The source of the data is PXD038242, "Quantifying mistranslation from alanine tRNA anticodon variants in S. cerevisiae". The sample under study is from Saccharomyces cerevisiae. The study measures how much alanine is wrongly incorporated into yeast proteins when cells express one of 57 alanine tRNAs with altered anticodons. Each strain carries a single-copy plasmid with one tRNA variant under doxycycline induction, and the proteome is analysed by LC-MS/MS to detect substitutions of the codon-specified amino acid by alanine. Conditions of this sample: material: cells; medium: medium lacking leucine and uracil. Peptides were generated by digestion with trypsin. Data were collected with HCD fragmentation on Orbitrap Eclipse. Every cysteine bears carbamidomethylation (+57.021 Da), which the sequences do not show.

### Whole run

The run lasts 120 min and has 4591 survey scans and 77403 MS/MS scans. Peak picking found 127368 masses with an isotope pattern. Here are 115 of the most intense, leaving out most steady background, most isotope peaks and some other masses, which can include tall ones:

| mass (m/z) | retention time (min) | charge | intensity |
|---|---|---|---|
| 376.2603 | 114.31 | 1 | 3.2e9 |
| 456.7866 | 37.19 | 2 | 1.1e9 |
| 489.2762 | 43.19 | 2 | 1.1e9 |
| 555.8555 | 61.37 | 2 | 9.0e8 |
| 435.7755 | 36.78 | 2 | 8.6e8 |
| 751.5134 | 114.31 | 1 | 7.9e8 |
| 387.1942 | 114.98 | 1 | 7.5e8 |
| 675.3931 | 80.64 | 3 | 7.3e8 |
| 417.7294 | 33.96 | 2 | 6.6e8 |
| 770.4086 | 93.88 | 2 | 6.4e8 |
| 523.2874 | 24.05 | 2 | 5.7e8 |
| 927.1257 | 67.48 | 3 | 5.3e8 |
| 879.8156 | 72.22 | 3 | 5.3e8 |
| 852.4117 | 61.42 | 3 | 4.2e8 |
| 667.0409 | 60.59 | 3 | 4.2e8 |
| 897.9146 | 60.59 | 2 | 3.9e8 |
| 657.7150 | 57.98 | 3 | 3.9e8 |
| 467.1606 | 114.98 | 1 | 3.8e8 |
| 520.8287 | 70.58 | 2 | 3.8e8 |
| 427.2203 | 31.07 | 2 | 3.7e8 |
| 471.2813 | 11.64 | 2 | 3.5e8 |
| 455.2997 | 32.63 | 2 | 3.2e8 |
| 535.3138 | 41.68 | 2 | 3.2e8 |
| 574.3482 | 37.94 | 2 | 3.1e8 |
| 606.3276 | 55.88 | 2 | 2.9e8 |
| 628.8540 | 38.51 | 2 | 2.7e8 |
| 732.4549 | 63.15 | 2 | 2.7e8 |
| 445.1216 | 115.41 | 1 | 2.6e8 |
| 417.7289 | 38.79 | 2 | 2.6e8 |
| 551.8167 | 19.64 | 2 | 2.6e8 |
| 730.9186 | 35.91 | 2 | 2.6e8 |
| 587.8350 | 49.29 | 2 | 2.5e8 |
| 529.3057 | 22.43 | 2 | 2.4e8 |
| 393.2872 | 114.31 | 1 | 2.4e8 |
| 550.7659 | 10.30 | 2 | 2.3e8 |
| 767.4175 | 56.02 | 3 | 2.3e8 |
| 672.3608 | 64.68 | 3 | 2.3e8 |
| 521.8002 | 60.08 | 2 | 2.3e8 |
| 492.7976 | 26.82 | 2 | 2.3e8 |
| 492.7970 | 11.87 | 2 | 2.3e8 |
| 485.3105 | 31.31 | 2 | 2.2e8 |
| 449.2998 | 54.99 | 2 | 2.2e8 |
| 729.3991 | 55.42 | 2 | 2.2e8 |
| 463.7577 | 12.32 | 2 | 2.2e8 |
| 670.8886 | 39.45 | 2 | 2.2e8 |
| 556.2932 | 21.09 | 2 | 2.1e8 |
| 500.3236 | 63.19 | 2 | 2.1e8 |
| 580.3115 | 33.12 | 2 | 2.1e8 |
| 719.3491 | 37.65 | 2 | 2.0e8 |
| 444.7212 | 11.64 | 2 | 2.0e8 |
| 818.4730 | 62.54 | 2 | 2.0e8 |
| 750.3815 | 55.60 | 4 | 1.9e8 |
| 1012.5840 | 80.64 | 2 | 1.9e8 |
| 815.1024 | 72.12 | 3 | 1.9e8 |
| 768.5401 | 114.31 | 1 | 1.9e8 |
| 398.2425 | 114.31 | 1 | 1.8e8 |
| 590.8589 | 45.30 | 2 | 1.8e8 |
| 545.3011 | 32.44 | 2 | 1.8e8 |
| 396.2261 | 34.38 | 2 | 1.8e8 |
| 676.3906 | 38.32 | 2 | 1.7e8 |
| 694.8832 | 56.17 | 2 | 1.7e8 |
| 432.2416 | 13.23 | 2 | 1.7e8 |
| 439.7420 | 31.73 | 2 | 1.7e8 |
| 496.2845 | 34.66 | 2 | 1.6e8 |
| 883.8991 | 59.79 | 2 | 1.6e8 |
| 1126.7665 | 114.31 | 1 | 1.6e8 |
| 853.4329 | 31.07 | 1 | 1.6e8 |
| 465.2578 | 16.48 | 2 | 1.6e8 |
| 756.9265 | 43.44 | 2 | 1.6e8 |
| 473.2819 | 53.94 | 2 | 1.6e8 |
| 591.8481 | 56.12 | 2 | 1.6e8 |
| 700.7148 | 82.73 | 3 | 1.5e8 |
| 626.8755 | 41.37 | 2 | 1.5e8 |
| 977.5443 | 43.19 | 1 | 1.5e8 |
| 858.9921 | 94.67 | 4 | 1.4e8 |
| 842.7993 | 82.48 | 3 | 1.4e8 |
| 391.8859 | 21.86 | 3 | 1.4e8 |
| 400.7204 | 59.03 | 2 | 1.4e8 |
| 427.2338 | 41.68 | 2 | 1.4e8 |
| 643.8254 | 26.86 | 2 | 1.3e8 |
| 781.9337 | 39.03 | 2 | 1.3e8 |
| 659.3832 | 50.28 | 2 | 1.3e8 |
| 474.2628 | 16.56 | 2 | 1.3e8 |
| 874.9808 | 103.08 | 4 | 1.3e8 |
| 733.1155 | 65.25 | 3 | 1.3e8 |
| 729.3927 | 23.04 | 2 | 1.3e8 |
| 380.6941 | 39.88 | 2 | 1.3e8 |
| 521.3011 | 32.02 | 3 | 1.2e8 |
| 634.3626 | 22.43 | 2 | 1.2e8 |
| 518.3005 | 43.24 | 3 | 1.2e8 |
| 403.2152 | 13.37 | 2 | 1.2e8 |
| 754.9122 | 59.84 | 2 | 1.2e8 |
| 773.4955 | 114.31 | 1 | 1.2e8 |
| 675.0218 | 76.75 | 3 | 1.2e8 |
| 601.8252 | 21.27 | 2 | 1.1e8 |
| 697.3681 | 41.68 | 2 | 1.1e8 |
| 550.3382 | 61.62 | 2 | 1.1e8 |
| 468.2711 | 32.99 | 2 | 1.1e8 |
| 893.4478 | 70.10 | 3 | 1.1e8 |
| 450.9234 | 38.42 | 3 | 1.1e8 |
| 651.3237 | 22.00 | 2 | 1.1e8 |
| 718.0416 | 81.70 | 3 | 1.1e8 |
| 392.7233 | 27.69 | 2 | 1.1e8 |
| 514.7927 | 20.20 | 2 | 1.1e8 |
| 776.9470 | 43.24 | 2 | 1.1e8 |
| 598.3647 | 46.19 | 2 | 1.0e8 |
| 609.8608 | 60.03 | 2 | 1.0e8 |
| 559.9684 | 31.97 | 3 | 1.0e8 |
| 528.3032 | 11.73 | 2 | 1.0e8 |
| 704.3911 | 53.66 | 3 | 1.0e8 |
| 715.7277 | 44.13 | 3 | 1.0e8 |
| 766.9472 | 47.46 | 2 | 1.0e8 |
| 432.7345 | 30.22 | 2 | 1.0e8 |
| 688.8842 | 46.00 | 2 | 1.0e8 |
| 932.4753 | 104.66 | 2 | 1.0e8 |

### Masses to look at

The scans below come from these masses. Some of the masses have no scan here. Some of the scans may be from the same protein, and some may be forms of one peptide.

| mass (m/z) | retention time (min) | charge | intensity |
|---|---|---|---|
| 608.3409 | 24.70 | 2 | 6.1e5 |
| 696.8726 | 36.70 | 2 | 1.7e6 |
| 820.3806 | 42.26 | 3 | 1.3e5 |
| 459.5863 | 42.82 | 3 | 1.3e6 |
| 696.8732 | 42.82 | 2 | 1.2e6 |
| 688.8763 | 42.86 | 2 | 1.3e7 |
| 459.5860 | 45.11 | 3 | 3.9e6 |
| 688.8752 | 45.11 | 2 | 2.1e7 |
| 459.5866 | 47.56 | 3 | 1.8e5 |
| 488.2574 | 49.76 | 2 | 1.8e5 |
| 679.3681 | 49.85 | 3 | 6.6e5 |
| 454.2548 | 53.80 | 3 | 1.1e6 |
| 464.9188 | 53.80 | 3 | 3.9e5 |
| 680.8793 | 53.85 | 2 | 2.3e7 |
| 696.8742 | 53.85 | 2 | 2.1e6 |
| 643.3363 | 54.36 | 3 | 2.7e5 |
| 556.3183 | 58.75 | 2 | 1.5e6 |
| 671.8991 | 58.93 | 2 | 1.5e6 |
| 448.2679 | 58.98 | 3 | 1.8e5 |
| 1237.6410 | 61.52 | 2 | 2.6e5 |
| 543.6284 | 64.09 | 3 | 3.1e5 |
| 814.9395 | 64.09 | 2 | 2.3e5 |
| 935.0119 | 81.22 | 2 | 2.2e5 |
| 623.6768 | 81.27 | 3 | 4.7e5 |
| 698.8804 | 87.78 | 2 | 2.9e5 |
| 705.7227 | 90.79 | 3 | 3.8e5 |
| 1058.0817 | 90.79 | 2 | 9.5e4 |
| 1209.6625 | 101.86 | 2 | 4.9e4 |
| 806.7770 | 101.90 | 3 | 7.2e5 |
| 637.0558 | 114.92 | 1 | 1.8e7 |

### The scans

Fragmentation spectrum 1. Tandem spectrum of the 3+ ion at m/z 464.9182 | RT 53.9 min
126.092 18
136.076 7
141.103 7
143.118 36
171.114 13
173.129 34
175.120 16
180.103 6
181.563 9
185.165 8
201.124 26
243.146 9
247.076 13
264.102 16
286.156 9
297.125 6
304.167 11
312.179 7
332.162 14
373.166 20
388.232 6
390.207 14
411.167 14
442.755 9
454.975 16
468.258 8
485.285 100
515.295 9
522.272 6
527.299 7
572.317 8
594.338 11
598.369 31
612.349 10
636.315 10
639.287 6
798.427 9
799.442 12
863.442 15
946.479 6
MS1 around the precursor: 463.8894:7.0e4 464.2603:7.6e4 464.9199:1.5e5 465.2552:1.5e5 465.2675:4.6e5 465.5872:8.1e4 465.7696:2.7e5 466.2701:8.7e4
Peptide: AVVLM(ox)GK(ac)NTM(ox)VR (confidence 0.90)
Annotated peaks:
mz,ion
175.120,y1+ +R
522.272,y4+ +TM(ox)V
636.315,y5+ +N
863.442,y7+ +GK(ac)
171.114,b2+ +AV
572.317,y5-CH4SO+
799.442,y7-CH4SO+
946.479,y8-CH4SO+
143.118,a2+
126.092,K(ac)-NH3 immonium

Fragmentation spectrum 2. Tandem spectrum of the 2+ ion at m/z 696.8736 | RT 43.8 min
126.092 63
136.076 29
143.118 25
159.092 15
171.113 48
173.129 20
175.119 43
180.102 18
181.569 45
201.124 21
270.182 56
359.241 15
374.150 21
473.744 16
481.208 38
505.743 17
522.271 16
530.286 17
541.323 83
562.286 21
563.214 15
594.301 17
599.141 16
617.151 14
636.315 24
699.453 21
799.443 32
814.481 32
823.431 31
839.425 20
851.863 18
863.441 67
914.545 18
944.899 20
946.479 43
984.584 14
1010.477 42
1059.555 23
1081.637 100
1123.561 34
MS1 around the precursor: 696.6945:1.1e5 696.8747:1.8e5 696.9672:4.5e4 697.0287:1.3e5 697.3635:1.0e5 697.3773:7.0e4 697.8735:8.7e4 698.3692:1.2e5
Same neutral mass as scan 1, in a different charge state, but 10 min earlier. Recurring here: scan 1's b2+, y1+, y4+, y5+ and y7+.
Peptide: AVVLM(ox)GK(ac)NTM(ox)VR (confidence 0.99)
Annotated peaks:
mz,ion
175.119,y1+ +R
522.271,y4+ +TM(ox)V
636.315,y5+ +N
863.441,y7+ +GK(ac)
1010.477,y8+ +M(ox)
505.743,y8++
1123.561,y9+ +L
562.286,y9++
171.113,b2+ +AV
270.182,b3+ +V
799.443,y7-CH4SO+
946.479,y8-CH4SO+
473.744,y8-CH4SO++
530.286,y9-CH4SO++
143.118,a2+
126.092,K(ac)-NH3 immonium

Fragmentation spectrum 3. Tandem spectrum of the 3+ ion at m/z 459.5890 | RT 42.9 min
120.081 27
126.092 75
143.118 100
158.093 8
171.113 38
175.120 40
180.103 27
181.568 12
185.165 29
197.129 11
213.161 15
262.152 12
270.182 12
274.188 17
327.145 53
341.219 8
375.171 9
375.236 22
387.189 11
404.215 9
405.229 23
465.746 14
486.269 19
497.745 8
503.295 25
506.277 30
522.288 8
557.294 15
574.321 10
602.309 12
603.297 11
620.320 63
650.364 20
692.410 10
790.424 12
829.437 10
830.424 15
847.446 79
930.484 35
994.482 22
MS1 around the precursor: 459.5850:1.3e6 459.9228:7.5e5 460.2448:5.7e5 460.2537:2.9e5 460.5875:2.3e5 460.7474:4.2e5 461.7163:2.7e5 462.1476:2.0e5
Compared with scan 2, this peptide measures about 15.99 Da lighter. Recurring here: scan 2's b2+, b3+ and y1+. Moved by the same mass, divided by the ion's charge: scan 2's y4+ to 506.277, y5+ to 620.320, y7+ to 847.446, y8+ to 994.482, y8++ to 497.745.
Peptide: AVVLM(ox)GK(ac)NTMVR (confidence 0.90)
Annotated peaks:
mz,ion
175.120,y1+ +R
274.188,y2+ +V
405.229,y3+ +M
506.277,y4+ +T
620.320,y5+ +N
790.424,y6+ +K(ac)
847.446,y7+ +G
994.482,y8+ +M(ox)
497.745,y8++
171.113,b2+ +AV
270.182,b3+ +V
158.093,y1-NH3+
602.309,y5-H2O+
603.297,y5-NH3+
829.437,y7-H2O+
830.424,y7-NH3+
930.484,y8-CH4SO+
465.746,y8-CH4SO++
143.118,a2+
185.165,internal VL-CO
213.161,internal VL
375.171,internal M(ox)GK(ac)
126.092,K(ac)-NH3 immonium

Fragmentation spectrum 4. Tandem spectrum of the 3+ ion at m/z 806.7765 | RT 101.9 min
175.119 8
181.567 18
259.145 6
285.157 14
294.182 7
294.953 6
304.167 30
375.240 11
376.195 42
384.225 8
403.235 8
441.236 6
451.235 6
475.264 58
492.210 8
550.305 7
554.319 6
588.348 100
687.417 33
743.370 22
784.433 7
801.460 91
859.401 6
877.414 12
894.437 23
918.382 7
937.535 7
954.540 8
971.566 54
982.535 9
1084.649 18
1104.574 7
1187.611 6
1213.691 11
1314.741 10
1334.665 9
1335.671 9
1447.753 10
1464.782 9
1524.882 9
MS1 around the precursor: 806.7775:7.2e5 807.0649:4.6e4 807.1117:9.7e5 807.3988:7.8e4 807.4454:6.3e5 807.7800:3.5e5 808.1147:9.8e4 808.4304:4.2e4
Peptide: VGFVFTNEPLTEIK(ac)NVIVSNR (confidence 0.99)
Annotated peaks:
mz,ion
175.119,y1+ +R
376.195,y3+ +SN
475.264,y4+ +V
588.348,y5+ +I
687.417,y6+ +V
801.460,y7+ +N
971.566,y8+ +K(ac)
1084.649,y9+ +I
1213.691,y10+ +E
1314.741,y11+ +T
1524.882,y13+ +PL
304.167,b3+ +VGF
403.235,b4+ +V
550.305,b5+ +F
894.437,b8+ +TNE
1104.574,b10+ +PL
1334.665,b12+ +TE
1447.753,b13+ +I
784.433,y7-NH3+
954.540,y8-NH3+
877.414,b8-NH3+
1187.611,b11-H2O+
375.240,a4+
285.157,internal K(ac)N
384.225,internal K(ac)NV
441.236,internal EPLT
451.235,internal GFVF
492.210,internal FTNE
554.319,internal PLTEI
1335.671,b12+ isotope

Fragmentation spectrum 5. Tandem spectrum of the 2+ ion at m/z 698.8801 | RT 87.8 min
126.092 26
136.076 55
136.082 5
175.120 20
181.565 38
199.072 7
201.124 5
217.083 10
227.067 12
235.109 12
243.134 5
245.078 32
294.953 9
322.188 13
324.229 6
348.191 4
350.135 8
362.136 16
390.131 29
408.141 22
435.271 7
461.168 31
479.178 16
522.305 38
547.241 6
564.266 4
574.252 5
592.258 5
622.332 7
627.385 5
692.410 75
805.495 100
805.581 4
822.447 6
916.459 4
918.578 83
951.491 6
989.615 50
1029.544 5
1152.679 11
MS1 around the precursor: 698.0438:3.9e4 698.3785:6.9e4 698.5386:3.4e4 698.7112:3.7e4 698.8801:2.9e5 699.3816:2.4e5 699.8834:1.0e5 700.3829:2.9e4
Peptide: EDYALLK(ac)SLFR (confidence 0.99)
Annotated peaks:
mz,ion
175.120,y1+ +R
322.188,y2+ +F
435.271,y3+ +L
522.305,y4+ +S
692.410,y5+ +K(ac)
805.495,y6+ +L
918.578,y7+ +L
989.615,y8+ +A
1152.679,y9+ +Y
245.078,b2+ +ED
408.141,b3+ +Y
479.178,b4+ +A
592.258,b5+ +L
227.067,b2-H2O+
390.131,b3-H2O+
461.168,b4-H2O+
574.252,b5-H2O+
217.083,a2+
564.266,a5+
201.124,internal SL
235.109,internal YA
348.191,internal YAL
350.135,internal DYA
126.092,K(ac)-NH3 immonium
136.076,Y immonium

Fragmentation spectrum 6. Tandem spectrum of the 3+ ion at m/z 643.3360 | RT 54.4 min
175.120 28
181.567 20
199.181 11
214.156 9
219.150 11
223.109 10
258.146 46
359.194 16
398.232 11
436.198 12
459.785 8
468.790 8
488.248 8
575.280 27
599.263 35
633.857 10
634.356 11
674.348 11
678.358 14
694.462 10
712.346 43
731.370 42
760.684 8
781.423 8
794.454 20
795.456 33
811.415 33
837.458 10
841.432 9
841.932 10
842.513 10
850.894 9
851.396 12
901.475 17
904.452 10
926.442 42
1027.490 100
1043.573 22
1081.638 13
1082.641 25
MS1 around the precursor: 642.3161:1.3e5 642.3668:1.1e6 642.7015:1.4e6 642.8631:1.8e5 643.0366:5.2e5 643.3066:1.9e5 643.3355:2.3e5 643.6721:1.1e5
Peptide: VFEELK(ac)HVNSELATNR (confidence 0.60)
Annotated peaks:
mz,ion
175.120,y1+ +R
904.452,y8+
841.432,y14++
811.415,b14-H2O++
219.150,a2+
841.932,y14++ isotope

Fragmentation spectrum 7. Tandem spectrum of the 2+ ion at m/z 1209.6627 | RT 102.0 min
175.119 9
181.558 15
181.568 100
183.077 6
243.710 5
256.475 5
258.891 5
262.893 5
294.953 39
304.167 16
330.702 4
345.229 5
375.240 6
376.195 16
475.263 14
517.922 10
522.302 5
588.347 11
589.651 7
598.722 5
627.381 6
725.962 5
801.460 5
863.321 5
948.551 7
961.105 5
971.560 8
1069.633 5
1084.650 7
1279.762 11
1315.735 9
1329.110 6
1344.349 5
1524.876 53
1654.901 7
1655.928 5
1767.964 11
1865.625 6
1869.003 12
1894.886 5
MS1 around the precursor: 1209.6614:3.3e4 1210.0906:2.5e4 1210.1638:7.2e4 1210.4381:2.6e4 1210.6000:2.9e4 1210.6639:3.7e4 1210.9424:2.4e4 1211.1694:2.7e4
Same neutral mass as scan 4, at another charge and at about the same time. Shared peaks include that scan's y1+, y3+, y4+, y5+, y7+, y8+, y9+ and y13+.
Peptide: VGFVFTNEPLTEIK(ac)NVIVSNR (confidence 0.99)
Annotated peaks:
mz,ion
175.119,y1+ +R
376.195,y3+ +SN
475.263,y4+ +V
588.347,y5+ +I
801.460,y7+ +NV
971.560,y8+ +K(ac)
1084.650,y9+ +I
1524.876,y13+
1767.964,y15+ +NE
1869.003,y16+ +T
304.167,b3+ +VGF

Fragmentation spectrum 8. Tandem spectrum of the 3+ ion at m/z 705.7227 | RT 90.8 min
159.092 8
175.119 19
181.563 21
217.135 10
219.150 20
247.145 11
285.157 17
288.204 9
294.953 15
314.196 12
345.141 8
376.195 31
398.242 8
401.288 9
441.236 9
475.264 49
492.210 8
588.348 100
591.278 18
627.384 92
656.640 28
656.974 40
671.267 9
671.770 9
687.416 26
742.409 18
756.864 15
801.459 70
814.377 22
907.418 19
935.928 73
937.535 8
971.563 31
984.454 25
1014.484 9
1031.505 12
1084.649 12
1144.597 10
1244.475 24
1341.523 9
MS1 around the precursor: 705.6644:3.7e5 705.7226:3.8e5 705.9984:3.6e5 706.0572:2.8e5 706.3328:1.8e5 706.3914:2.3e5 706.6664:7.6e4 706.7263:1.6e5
Compared with scan 4, the neutral mass is about 303.16 Da lighter. The peaks in common include that scan's y1+, y3+, y4+, y5+, y6+, y7+, y8+ and y9+. Shifted by that mass: scan 4's b5+ to 247.145 (b2+ here), b8+ to 591.278 (b5+ here), b12+ to 1031.505 (b9+ here), b13+ to 1144.597 (b10+ here).
Peptide: VFTNEPLTEIK(ac)NVIVSNR (confidence 0.99)
Annotated peaks:
mz,ion
175.119,y1+ +R
376.195,y3+ +SN
475.264,y4+ +V
588.348,y5+ +I
687.416,y6+ +V
801.459,y7+ +N
971.563,y8+ +K(ac)
1084.649,y9+ +I
247.145,b2+ +VF
591.278,b5+ +TNE
1031.505,b9+
1144.597,b10+ +I
1014.484,b9-NH3+
219.150,a2+
285.157,internal K(ac)N
345.141,internal TNE
398.242,internal IK(ac)N
441.236,internal EPLT
492.210,internal FTNE

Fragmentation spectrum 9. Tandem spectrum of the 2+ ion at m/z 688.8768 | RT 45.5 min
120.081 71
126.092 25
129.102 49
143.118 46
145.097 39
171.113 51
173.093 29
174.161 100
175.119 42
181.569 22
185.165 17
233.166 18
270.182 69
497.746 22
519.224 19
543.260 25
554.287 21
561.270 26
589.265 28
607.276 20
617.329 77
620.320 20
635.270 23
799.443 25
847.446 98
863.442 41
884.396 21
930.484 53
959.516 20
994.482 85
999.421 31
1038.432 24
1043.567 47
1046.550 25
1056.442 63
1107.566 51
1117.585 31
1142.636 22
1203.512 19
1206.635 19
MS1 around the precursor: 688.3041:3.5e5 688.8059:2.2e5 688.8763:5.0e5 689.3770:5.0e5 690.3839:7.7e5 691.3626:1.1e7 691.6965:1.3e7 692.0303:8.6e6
Same neutral mass as scan 3, at another charge, but 3 min later. Shared peaks include scan 3's b2+, b3+, y1+, y5+, y7+, y8+ and y8++.
Peptide: AVVLM(ox)GK(ac)NTMVR (confidence 0.98)
Annotated peaks:
mz,ion
175.119,y1+ +R
620.320,y5+
847.446,y7+ +GK(ac)
994.482,y8+ +M(ox)
497.746,y8++
1107.566,y9+ +L
554.287,y9++
1206.635,y10+ +V
171.113,b2+ +AV
270.182,b3+ +V
930.484,y8-CH4SO+
1043.567,y9-CH4SO+
1142.636,y10-CH4SO+
143.118,a2+
126.092,K(ac)-NH3 immonium

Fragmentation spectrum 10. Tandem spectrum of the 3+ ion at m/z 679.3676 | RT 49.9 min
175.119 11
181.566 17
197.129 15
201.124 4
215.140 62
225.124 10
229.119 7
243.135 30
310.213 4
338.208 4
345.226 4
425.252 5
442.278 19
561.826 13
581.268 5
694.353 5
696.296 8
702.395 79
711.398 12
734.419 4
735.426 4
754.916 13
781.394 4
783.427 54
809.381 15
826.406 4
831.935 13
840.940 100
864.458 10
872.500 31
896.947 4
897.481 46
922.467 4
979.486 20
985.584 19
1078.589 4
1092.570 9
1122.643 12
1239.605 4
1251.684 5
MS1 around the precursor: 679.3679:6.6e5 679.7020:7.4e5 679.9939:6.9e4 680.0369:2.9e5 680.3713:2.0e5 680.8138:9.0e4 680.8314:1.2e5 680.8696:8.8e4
Peptide: ELIDGSK(ac)EHLK(ac)PYPK(ac)R (confidence 0.90)
Annotated peaks:
mz,ion
175.119,y1+ +R
345.226,y2+ +K(ac)
442.278,y3+ +P
702.395,y5+ +PY
872.500,y6+ +K(ac)
985.584,y7+ +L
1122.643,y8+ +H
561.826,y8++
1251.684,y9+ +E
711.398,y10++ +K(ac)
754.916,y11++ +S
783.427,y12++ +G
840.940,y13++ +D
897.481,y14++ +I
243.135,b2+ +EL
425.252,y3-NH3+
831.935,y13-H2O++
225.124,b2-H2O+
338.208,b3-H2O+
215.140,a2+
201.124,internal ID-CO
229.119,internal ID

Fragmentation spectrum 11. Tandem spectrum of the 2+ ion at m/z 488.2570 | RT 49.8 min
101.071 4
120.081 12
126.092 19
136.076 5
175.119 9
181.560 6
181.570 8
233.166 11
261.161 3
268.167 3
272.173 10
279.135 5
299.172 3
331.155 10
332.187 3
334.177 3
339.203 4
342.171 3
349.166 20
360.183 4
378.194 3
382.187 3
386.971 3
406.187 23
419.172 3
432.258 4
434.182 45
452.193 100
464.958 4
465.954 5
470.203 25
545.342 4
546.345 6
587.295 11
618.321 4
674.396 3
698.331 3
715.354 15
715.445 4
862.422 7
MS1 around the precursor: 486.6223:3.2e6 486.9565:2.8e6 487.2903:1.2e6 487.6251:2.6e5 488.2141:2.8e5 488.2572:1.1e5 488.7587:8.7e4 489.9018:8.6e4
Peptide: IFQWEPR (confidence 0.99)
Annotated peaks:
mz,ion
175.119,y1+ +R
272.173,y2+ +P
587.295,y4+ +WE
715.354,y5+ +Q
862.422,y6+ +F
261.161,b2+ +IF
698.331,y5-NH3+
233.166,a2+
101.071,Q immonium
120.081,F immonium

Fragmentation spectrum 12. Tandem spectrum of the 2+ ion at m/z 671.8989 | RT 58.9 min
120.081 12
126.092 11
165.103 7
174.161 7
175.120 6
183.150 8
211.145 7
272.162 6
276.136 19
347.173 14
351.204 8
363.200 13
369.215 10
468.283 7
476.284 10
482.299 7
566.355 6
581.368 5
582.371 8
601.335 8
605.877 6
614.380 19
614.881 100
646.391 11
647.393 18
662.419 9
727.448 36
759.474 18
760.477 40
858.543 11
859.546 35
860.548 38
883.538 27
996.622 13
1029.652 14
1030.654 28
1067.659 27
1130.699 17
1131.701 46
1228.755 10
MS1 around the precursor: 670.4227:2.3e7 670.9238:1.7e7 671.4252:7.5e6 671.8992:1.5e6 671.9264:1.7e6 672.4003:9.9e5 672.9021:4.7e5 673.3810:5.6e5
Peptide: FQALGVPTK(ac)IAR (confidence 0.85)
Annotated peaks:
mz,ion
175.120,y1+ +R
727.448,y6+
883.538,y8+ +GV
996.622,y9+ +L
1067.659,y10+ +A
276.136,b2+ +FQ
347.173,b3+ +A
351.204,internal PTK(ac)-H2O
369.215,internal PTK(ac)
468.283,internal VPTK(ac)
482.299,internal PTK(ac)I
120.081,F immonium
126.092,K(ac)-NH3 immonium

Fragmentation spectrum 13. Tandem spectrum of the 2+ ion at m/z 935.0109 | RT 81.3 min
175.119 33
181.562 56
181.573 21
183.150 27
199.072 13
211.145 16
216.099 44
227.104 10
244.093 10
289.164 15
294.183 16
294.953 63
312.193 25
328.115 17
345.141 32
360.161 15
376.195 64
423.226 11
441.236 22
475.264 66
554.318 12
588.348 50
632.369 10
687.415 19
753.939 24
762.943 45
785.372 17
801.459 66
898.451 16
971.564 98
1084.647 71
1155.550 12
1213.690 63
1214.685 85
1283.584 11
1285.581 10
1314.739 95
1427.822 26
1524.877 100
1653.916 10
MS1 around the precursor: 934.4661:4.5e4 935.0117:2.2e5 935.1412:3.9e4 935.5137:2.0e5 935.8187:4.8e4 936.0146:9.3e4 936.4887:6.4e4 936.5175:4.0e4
Against scan 8, the neutral mass is about 246.14 Da lighter. Recurring here: scan 8's y1+, y3+, y4+, y5+, y6+, y7+, y8+ and y9+. Moved by the same mass: that scan's b5+ to 345.141 (b3+ here), b9+ to 785.372 (b7+ here), b10+ to 898.451 (b8+ here).
Peptide: TNEPLTEIK(ac)NVIVSNR (confidence 0.99)
Annotated peaks:
mz,ion
175.119,y1+ +R
289.164,y2+ +N
376.195,y3+ +S
475.264,y4+ +V
588.348,y5+ +I
687.415,y6+ +V
801.459,y7+ +N
971.564,y8+ +K(ac)
1084.647,y9+ +I
1213.690,y10+ +E
1314.739,y11+ +T
1427.822,y12+ +L
1524.877,y13+ +P
762.943,y13++
1653.916,y14+ +E
216.099,b2+ +TN
345.141,b3+ +E
785.372,b7+
898.451,b8+ +I
753.939,y13-H2O++
199.072,b2-NH3+
328.115,b3-NH3+
183.150,internal PL-CO
211.145,internal PL
227.104,internal EP
244.093,internal NE
294.183,internal PLT-H2O
312.193,internal PLT
441.236,internal EPLT
554.318,internal PLTEI
1214.685,y10+ isotope

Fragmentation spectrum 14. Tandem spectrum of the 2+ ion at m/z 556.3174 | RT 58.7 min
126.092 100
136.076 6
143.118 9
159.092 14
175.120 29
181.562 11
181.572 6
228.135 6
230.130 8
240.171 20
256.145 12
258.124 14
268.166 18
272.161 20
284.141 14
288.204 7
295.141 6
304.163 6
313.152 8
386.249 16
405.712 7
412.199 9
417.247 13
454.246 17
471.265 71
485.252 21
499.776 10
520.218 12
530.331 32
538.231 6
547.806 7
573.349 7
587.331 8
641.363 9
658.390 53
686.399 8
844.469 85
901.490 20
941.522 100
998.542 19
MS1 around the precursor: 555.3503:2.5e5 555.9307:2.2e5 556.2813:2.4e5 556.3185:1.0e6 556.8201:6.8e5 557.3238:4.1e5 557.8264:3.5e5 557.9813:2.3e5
Peptide: K(ac)PWQLLER (confidence 0.99)
Annotated peaks:
mz,ion
175.120,y1+ +R
304.163,y2+ +E
417.247,y3+ +L
530.331,y4+ +L
658.390,y5+ +Q
844.469,y6+ +W
941.522,y7+ +P
471.265,y7++
268.166,b2+ +K(ac)P
454.246,b3+ +W
641.363,y5-NH3+
143.118,a1+
240.171,a2+
547.806,precursor-NH3++
256.145,internal PW-CO
284.141,internal PW
412.199,internal PWQ
126.092,K(ac)-NH3 immonium
159.092,W immonium

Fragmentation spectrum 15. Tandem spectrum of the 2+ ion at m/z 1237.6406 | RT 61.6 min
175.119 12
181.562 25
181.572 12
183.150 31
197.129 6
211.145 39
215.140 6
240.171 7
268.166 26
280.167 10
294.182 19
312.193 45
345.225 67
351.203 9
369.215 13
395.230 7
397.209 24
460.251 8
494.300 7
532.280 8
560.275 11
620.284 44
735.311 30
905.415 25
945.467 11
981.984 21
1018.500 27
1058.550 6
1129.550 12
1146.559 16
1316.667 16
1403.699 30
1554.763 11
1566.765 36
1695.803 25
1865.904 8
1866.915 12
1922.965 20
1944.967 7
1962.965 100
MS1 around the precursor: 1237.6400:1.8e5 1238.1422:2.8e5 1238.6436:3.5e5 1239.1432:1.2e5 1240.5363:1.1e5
Peptide: unidentified

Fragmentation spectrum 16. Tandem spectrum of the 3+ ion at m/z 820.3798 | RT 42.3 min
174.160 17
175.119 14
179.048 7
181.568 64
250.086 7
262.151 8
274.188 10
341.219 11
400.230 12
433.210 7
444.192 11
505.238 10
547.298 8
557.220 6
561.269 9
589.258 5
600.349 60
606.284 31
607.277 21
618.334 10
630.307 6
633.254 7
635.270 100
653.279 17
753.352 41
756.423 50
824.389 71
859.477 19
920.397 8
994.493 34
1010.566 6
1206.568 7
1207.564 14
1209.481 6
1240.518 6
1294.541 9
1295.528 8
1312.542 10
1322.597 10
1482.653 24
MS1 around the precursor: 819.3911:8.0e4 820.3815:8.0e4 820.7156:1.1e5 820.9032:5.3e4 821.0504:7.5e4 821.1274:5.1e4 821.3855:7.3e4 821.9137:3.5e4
Peptide: MPSQPTYSNSDSK(ac)K(ac)AFTNESR (confidence 0.40)
Annotated peaks:
mz,ion
175.119,y1+ +R
262.151,y2+ +S
505.238,y4+ +NE
606.284,y5+ +T
753.352,y6+ +F
824.389,y7+ +A
994.493,y8+ +K(ac)
444.192,b4+
1295.528,b12+
589.258,y5-NH3+

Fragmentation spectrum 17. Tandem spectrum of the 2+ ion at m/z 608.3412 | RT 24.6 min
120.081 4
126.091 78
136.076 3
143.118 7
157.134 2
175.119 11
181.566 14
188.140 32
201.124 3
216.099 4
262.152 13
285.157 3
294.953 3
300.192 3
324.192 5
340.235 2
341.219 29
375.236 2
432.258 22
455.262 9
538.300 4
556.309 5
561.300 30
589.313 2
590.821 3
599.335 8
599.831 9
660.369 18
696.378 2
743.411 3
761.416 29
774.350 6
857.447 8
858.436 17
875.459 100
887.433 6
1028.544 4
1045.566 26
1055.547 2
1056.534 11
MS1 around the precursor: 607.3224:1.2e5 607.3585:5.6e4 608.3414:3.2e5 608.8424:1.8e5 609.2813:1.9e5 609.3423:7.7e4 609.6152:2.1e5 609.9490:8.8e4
Peptide: K(ac)K(ac)NTVEGISR (confidence 0.90)
Annotated peaks:
mz,ion
175.119,y1+ +R
262.152,y2+ +S
375.236,y3+ +I
432.258,y4+ +G
561.300,y5+ +E
660.369,y6+ +V
761.416,y7+ +T
875.459,y8+ +N
1045.566,y9+ +K(ac)
341.219,b2+ +K(ac)K(ac)
455.262,b3+ +N
556.309,b4+ +T
743.411,y7-H2O+
857.447,y8-H2O+
858.436,y8-NH3+
1028.544,y9-NH3+
324.192,b2-NH3+
538.300,b4-H2O+
143.118,a1+
599.335,precursor-H2O++
599.831,precursor-NH3++
201.124,internal TV
216.099,internal NT
285.157,internal K(ac)N
126.091,K(ac)-NH3 immonium

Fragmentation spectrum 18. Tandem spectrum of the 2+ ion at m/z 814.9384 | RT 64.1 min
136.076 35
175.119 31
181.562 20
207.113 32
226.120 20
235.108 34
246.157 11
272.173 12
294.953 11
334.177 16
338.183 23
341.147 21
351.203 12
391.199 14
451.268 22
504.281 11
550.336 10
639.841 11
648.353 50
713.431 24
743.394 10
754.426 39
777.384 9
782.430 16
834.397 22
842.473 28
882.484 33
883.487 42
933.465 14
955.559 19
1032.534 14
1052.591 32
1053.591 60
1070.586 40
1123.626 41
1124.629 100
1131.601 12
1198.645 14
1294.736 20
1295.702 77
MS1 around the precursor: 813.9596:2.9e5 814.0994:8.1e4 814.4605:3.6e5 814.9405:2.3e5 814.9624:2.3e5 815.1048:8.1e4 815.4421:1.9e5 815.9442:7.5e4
Peptide: SFVPQDLESAK(ac)LPR (confidence 0.99)
Annotated peaks:
mz,ion
175.119,y1+ +R
272.173,y2+ +P
713.431,y6+
842.473,y7+ +E
955.559,y8+ +L
1070.586,y9+ +D
1198.645,y10+ +Q
1295.702,y11+ +P
648.353,y11++
235.108,b2+ +SF
334.177,b3+ +V
639.841,y11-NH3++
207.113,a2+
341.147,internal PQD

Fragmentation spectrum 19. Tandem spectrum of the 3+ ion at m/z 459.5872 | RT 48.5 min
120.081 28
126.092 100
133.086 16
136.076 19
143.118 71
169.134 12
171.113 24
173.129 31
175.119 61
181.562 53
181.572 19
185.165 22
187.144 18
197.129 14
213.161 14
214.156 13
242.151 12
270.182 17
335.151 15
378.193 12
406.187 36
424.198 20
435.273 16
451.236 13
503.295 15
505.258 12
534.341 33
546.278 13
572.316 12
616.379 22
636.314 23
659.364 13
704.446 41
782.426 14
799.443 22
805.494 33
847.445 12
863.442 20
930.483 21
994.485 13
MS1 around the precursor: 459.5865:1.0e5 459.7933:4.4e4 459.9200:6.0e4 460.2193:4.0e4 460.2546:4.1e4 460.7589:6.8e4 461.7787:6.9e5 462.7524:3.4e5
Same neutral mass as scan 9, in a different charge state, but 3 min later. A modification may sit on another residue here, which would move the fragments between the two sites. Recurring here: scan 9's b2+, b3+, y1+ and y8+.
Peptide: AVVLMGK(ac)NTM(ox)VR (confidence 0.98)
Annotated peaks:
mz,ion
175.119,y1+ +R
636.314,y5+
863.442,y7+ +GK(ac)
994.485,y8+ +M
171.113,b2+ +AV
270.182,b3+ +V
572.316,y5-CH4SO+
799.443,y7-CH4SO+
930.483,y8-CH4SO+
143.118,a2+
126.092,K(ac)-NH3 immonium

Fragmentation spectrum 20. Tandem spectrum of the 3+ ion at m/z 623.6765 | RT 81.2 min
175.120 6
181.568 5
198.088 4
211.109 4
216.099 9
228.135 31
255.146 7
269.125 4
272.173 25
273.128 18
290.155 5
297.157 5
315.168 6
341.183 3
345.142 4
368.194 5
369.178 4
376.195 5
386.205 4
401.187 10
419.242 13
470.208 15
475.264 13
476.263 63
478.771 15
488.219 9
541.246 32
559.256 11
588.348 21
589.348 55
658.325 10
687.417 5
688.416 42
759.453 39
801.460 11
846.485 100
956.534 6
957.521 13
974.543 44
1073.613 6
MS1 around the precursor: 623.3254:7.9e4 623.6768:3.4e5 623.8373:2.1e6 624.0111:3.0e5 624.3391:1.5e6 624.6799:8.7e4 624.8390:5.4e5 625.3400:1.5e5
Same neutral mass as scan 13, in a different charge state and at about the same time. The peaks in common include scan 13's b2+, b3+, y1+, y3+, y4+, y5+, y6+ and y7+.
Peptide: TNEPLTEIK(ac)NVIVSNR (confidence 0.90)
Annotated peaks:
mz,ion
175.120,y1+ +R
376.195,y3+ +SN
475.264,y4+ +V
588.348,y5+ +I
687.417,y6+ +V
801.460,y7+ +N
216.099,b2+ +TN
345.142,b3+ +E
198.088,b2-H2O+

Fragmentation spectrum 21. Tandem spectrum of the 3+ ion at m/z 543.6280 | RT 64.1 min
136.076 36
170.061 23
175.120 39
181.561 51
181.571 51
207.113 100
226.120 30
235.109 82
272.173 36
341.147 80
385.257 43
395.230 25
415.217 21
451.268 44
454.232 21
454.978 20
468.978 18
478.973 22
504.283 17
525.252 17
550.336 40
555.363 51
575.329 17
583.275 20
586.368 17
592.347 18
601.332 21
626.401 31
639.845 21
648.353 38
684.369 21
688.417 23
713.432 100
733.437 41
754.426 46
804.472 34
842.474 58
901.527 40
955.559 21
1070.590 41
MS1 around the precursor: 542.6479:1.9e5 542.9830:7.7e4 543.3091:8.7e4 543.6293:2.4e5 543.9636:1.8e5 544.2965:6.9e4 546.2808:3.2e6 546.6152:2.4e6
The same neutral mass as scan 18, at another charge and at about the same time. Recurring here: that scan's b2+, y1+, y2+, y6+, y7+, y8+, y9+ and y11++.
Peptide: SFVPQDLESAK(ac)LPR (confidence 0.99)
Annotated peaks:
mz,ion
175.120,y1+ +R
272.173,y2+ +P
385.257,y3+ +L
555.363,y4+ +K(ac)
626.401,y5+ +A
713.432,y6+ +S
842.474,y7+ +E
955.559,y8+ +L
1070.590,y9+ +D
648.353,y11++ +PQ
235.109,b2+ +SF
639.845,y11-NH3++
207.113,a2+
226.120,internal PQ
341.147,internal PQD
454.232,internal PQDL
583.275,internal PQDLE

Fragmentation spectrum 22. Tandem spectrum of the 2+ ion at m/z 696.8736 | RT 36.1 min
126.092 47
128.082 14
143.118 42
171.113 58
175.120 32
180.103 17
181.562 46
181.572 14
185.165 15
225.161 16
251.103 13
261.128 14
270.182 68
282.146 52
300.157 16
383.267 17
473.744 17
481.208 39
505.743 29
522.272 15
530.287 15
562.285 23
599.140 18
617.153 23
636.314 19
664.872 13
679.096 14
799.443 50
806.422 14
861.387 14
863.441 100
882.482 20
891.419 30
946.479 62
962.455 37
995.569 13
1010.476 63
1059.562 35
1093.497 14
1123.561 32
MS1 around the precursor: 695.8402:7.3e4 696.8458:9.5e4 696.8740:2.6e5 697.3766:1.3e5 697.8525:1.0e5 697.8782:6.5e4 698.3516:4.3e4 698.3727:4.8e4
The same precursor as scan 2, but 8 min earlier. Shared peaks include that scan's y1+, y4+, y5+, y7+, y8+, y8++, y9+ and y9++.
Peptide: AVVLM(ox)GK(ac)NTM(ox)VR (confidence 0.99)
Annotated peaks:
mz,ion
175.120,y1+ +R
522.272,y4+ +TM(ox)V
636.314,y5+ +N
806.422,y6+ +K(ac)
863.441,y7+ +G
1010.476,y8+ +M(ox)
505.743,y8++
1123.561,y9+ +L
562.285,y9++
171.113,b2+ +AV
270.182,b3+ +V
383.267,b4+ +L
799.443,y7-CH4SO+
946.479,y8-CH4SO+
473.744,y8-CH4SO++
1059.562,y9-CH4SO+
530.287,y9-CH4SO++
143.118,a2+
664.872,precursor-CH4SO++
261.128,internal LM(ox)
126.092,K(ac)-NH3 immonium

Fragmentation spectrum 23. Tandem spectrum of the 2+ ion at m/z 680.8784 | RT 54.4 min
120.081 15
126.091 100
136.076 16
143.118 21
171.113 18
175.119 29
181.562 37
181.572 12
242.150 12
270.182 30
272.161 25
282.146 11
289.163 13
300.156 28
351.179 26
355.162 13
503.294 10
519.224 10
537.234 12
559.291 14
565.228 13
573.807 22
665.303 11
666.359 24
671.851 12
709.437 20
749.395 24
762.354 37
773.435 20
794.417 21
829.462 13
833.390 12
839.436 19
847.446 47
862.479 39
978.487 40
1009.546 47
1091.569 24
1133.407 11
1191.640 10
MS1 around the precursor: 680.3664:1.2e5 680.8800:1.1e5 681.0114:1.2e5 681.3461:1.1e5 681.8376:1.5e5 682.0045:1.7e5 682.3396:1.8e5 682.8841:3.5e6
Against scan 9, this peptide measures about 16.00 Da lighter. Shared peaks include scan 9's b2+, b3+, y1+ and y7+. Shifted by that mass: scan 9's y8+ to 978.487, y9+ to 1091.569.
Peptide: AVVLMGK(ac)NTMVR (confidence 0.90)
Annotated peaks:
mz,ion
175.119,y1+ +R
847.446,y7+
978.487,y8+ +M
1091.569,y9+ +L
171.113,b2+ +AV
270.182,b3+ +V
143.118,a2+
126.091,K(ac)-NH3 immonium

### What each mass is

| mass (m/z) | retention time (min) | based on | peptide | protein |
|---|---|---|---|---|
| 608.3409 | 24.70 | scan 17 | K(ac)K(ac)NTVEGISR | MSB1 |
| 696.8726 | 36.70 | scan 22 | AVVLM(ox)GK(ac)NTM(ox)VR | RPP0 |
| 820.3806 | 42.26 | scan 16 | MPSQPTYSNSDSK(ac)K(ac)AFTNESR (only a guess) | MSB1, if the peptide is right |
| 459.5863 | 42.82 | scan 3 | AVVLM(ox)GK(ac)NTMVR | RPP0 |
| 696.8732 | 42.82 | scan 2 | AVVLM(ox)GK(ac)NTM(ox)VR | RPP0 |
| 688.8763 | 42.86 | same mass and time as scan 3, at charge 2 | AVVLM(ox)GK(ac)NTMVR | RPP0 |
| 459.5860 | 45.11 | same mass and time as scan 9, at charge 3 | AVVLM(ox)GK(ac)NTMVR | RPP0 |
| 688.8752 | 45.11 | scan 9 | AVVLM(ox)GK(ac)NTMVR | RPP0 |
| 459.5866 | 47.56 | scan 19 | AVVLMGK(ac)NTM(ox)VR | RPP0 |
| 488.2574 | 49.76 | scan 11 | IFQWEPR | KKQ8 |
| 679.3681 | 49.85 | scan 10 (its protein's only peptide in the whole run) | ELIDGSK(ac)EHLK(ac)PYPK(ac)R | HOL1 (rests on one peptide) |
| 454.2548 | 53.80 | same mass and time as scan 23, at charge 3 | AVVLMGK(ac)NTMVR | RPP0 |
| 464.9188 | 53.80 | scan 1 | AVVLM(ox)GK(ac)NTM(ox)VR | RPP0 |
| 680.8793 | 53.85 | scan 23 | AVVLMGK(ac)NTMVR | RPP0 |
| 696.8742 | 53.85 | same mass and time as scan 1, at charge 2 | AVVLM(ox)GK(ac)NTM(ox)VR | RPP0 |
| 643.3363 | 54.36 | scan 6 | VFEELK(ac)HVNSELATNR (uncertain) | KKQ8, if the peptide is right |
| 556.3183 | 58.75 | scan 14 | K(ac)PWQLLER | MSB1 |
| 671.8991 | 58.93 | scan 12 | FQALGVPTK(ac)IAR | RPP0 |
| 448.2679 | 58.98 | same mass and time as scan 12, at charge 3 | FQALGVPTK(ac)IAR | RPP0 |
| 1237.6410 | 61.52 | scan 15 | not assigned | - |
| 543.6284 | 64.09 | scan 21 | SFVPQDLESAK(ac)LPR | MSB1 |
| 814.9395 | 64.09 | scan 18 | SFVPQDLESAK(ac)LPR | MSB1 |
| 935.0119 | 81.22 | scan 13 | TNEPLTEIK(ac)NVIVSNR | RPP0 |
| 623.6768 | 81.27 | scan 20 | TNEPLTEIK(ac)NVIVSNR | RPP0 |
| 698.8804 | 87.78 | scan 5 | EDYALLK(ac)SLFR | MSB1 |
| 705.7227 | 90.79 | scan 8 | VFTNEPLTEIK(ac)NVIVSNR | RPP0 |
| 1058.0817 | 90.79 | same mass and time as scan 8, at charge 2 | VFTNEPLTEIK(ac)NVIVSNR | RPP0 |
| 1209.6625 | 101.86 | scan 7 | VGFVFTNEPLTEIK(ac)NVIVSNR | RPP0 |
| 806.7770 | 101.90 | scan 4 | VGFVFTNEPLTEIK(ac)NVIVSNR | RPP0 |
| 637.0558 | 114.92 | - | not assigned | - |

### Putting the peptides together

- Scans 1, 2, 3, 4, 7, 8, 9, 12, 13, 19, 20, 22 and 23: 5 peptides of Large ribosomal subunit protein uL10 (RPP0, P05317). These scans cover residues 49-60, 84-104 and 136-147 of its 312 residues.
- Scans 5, 14, 17, 18 and 21: 4 peptides of Morphogenesis-related protein MSB1 (MSB1, P21339). These scans cover residues 282-295, 335-342 and 359-379 of its 1137 residues. Scan 16 may belong here too.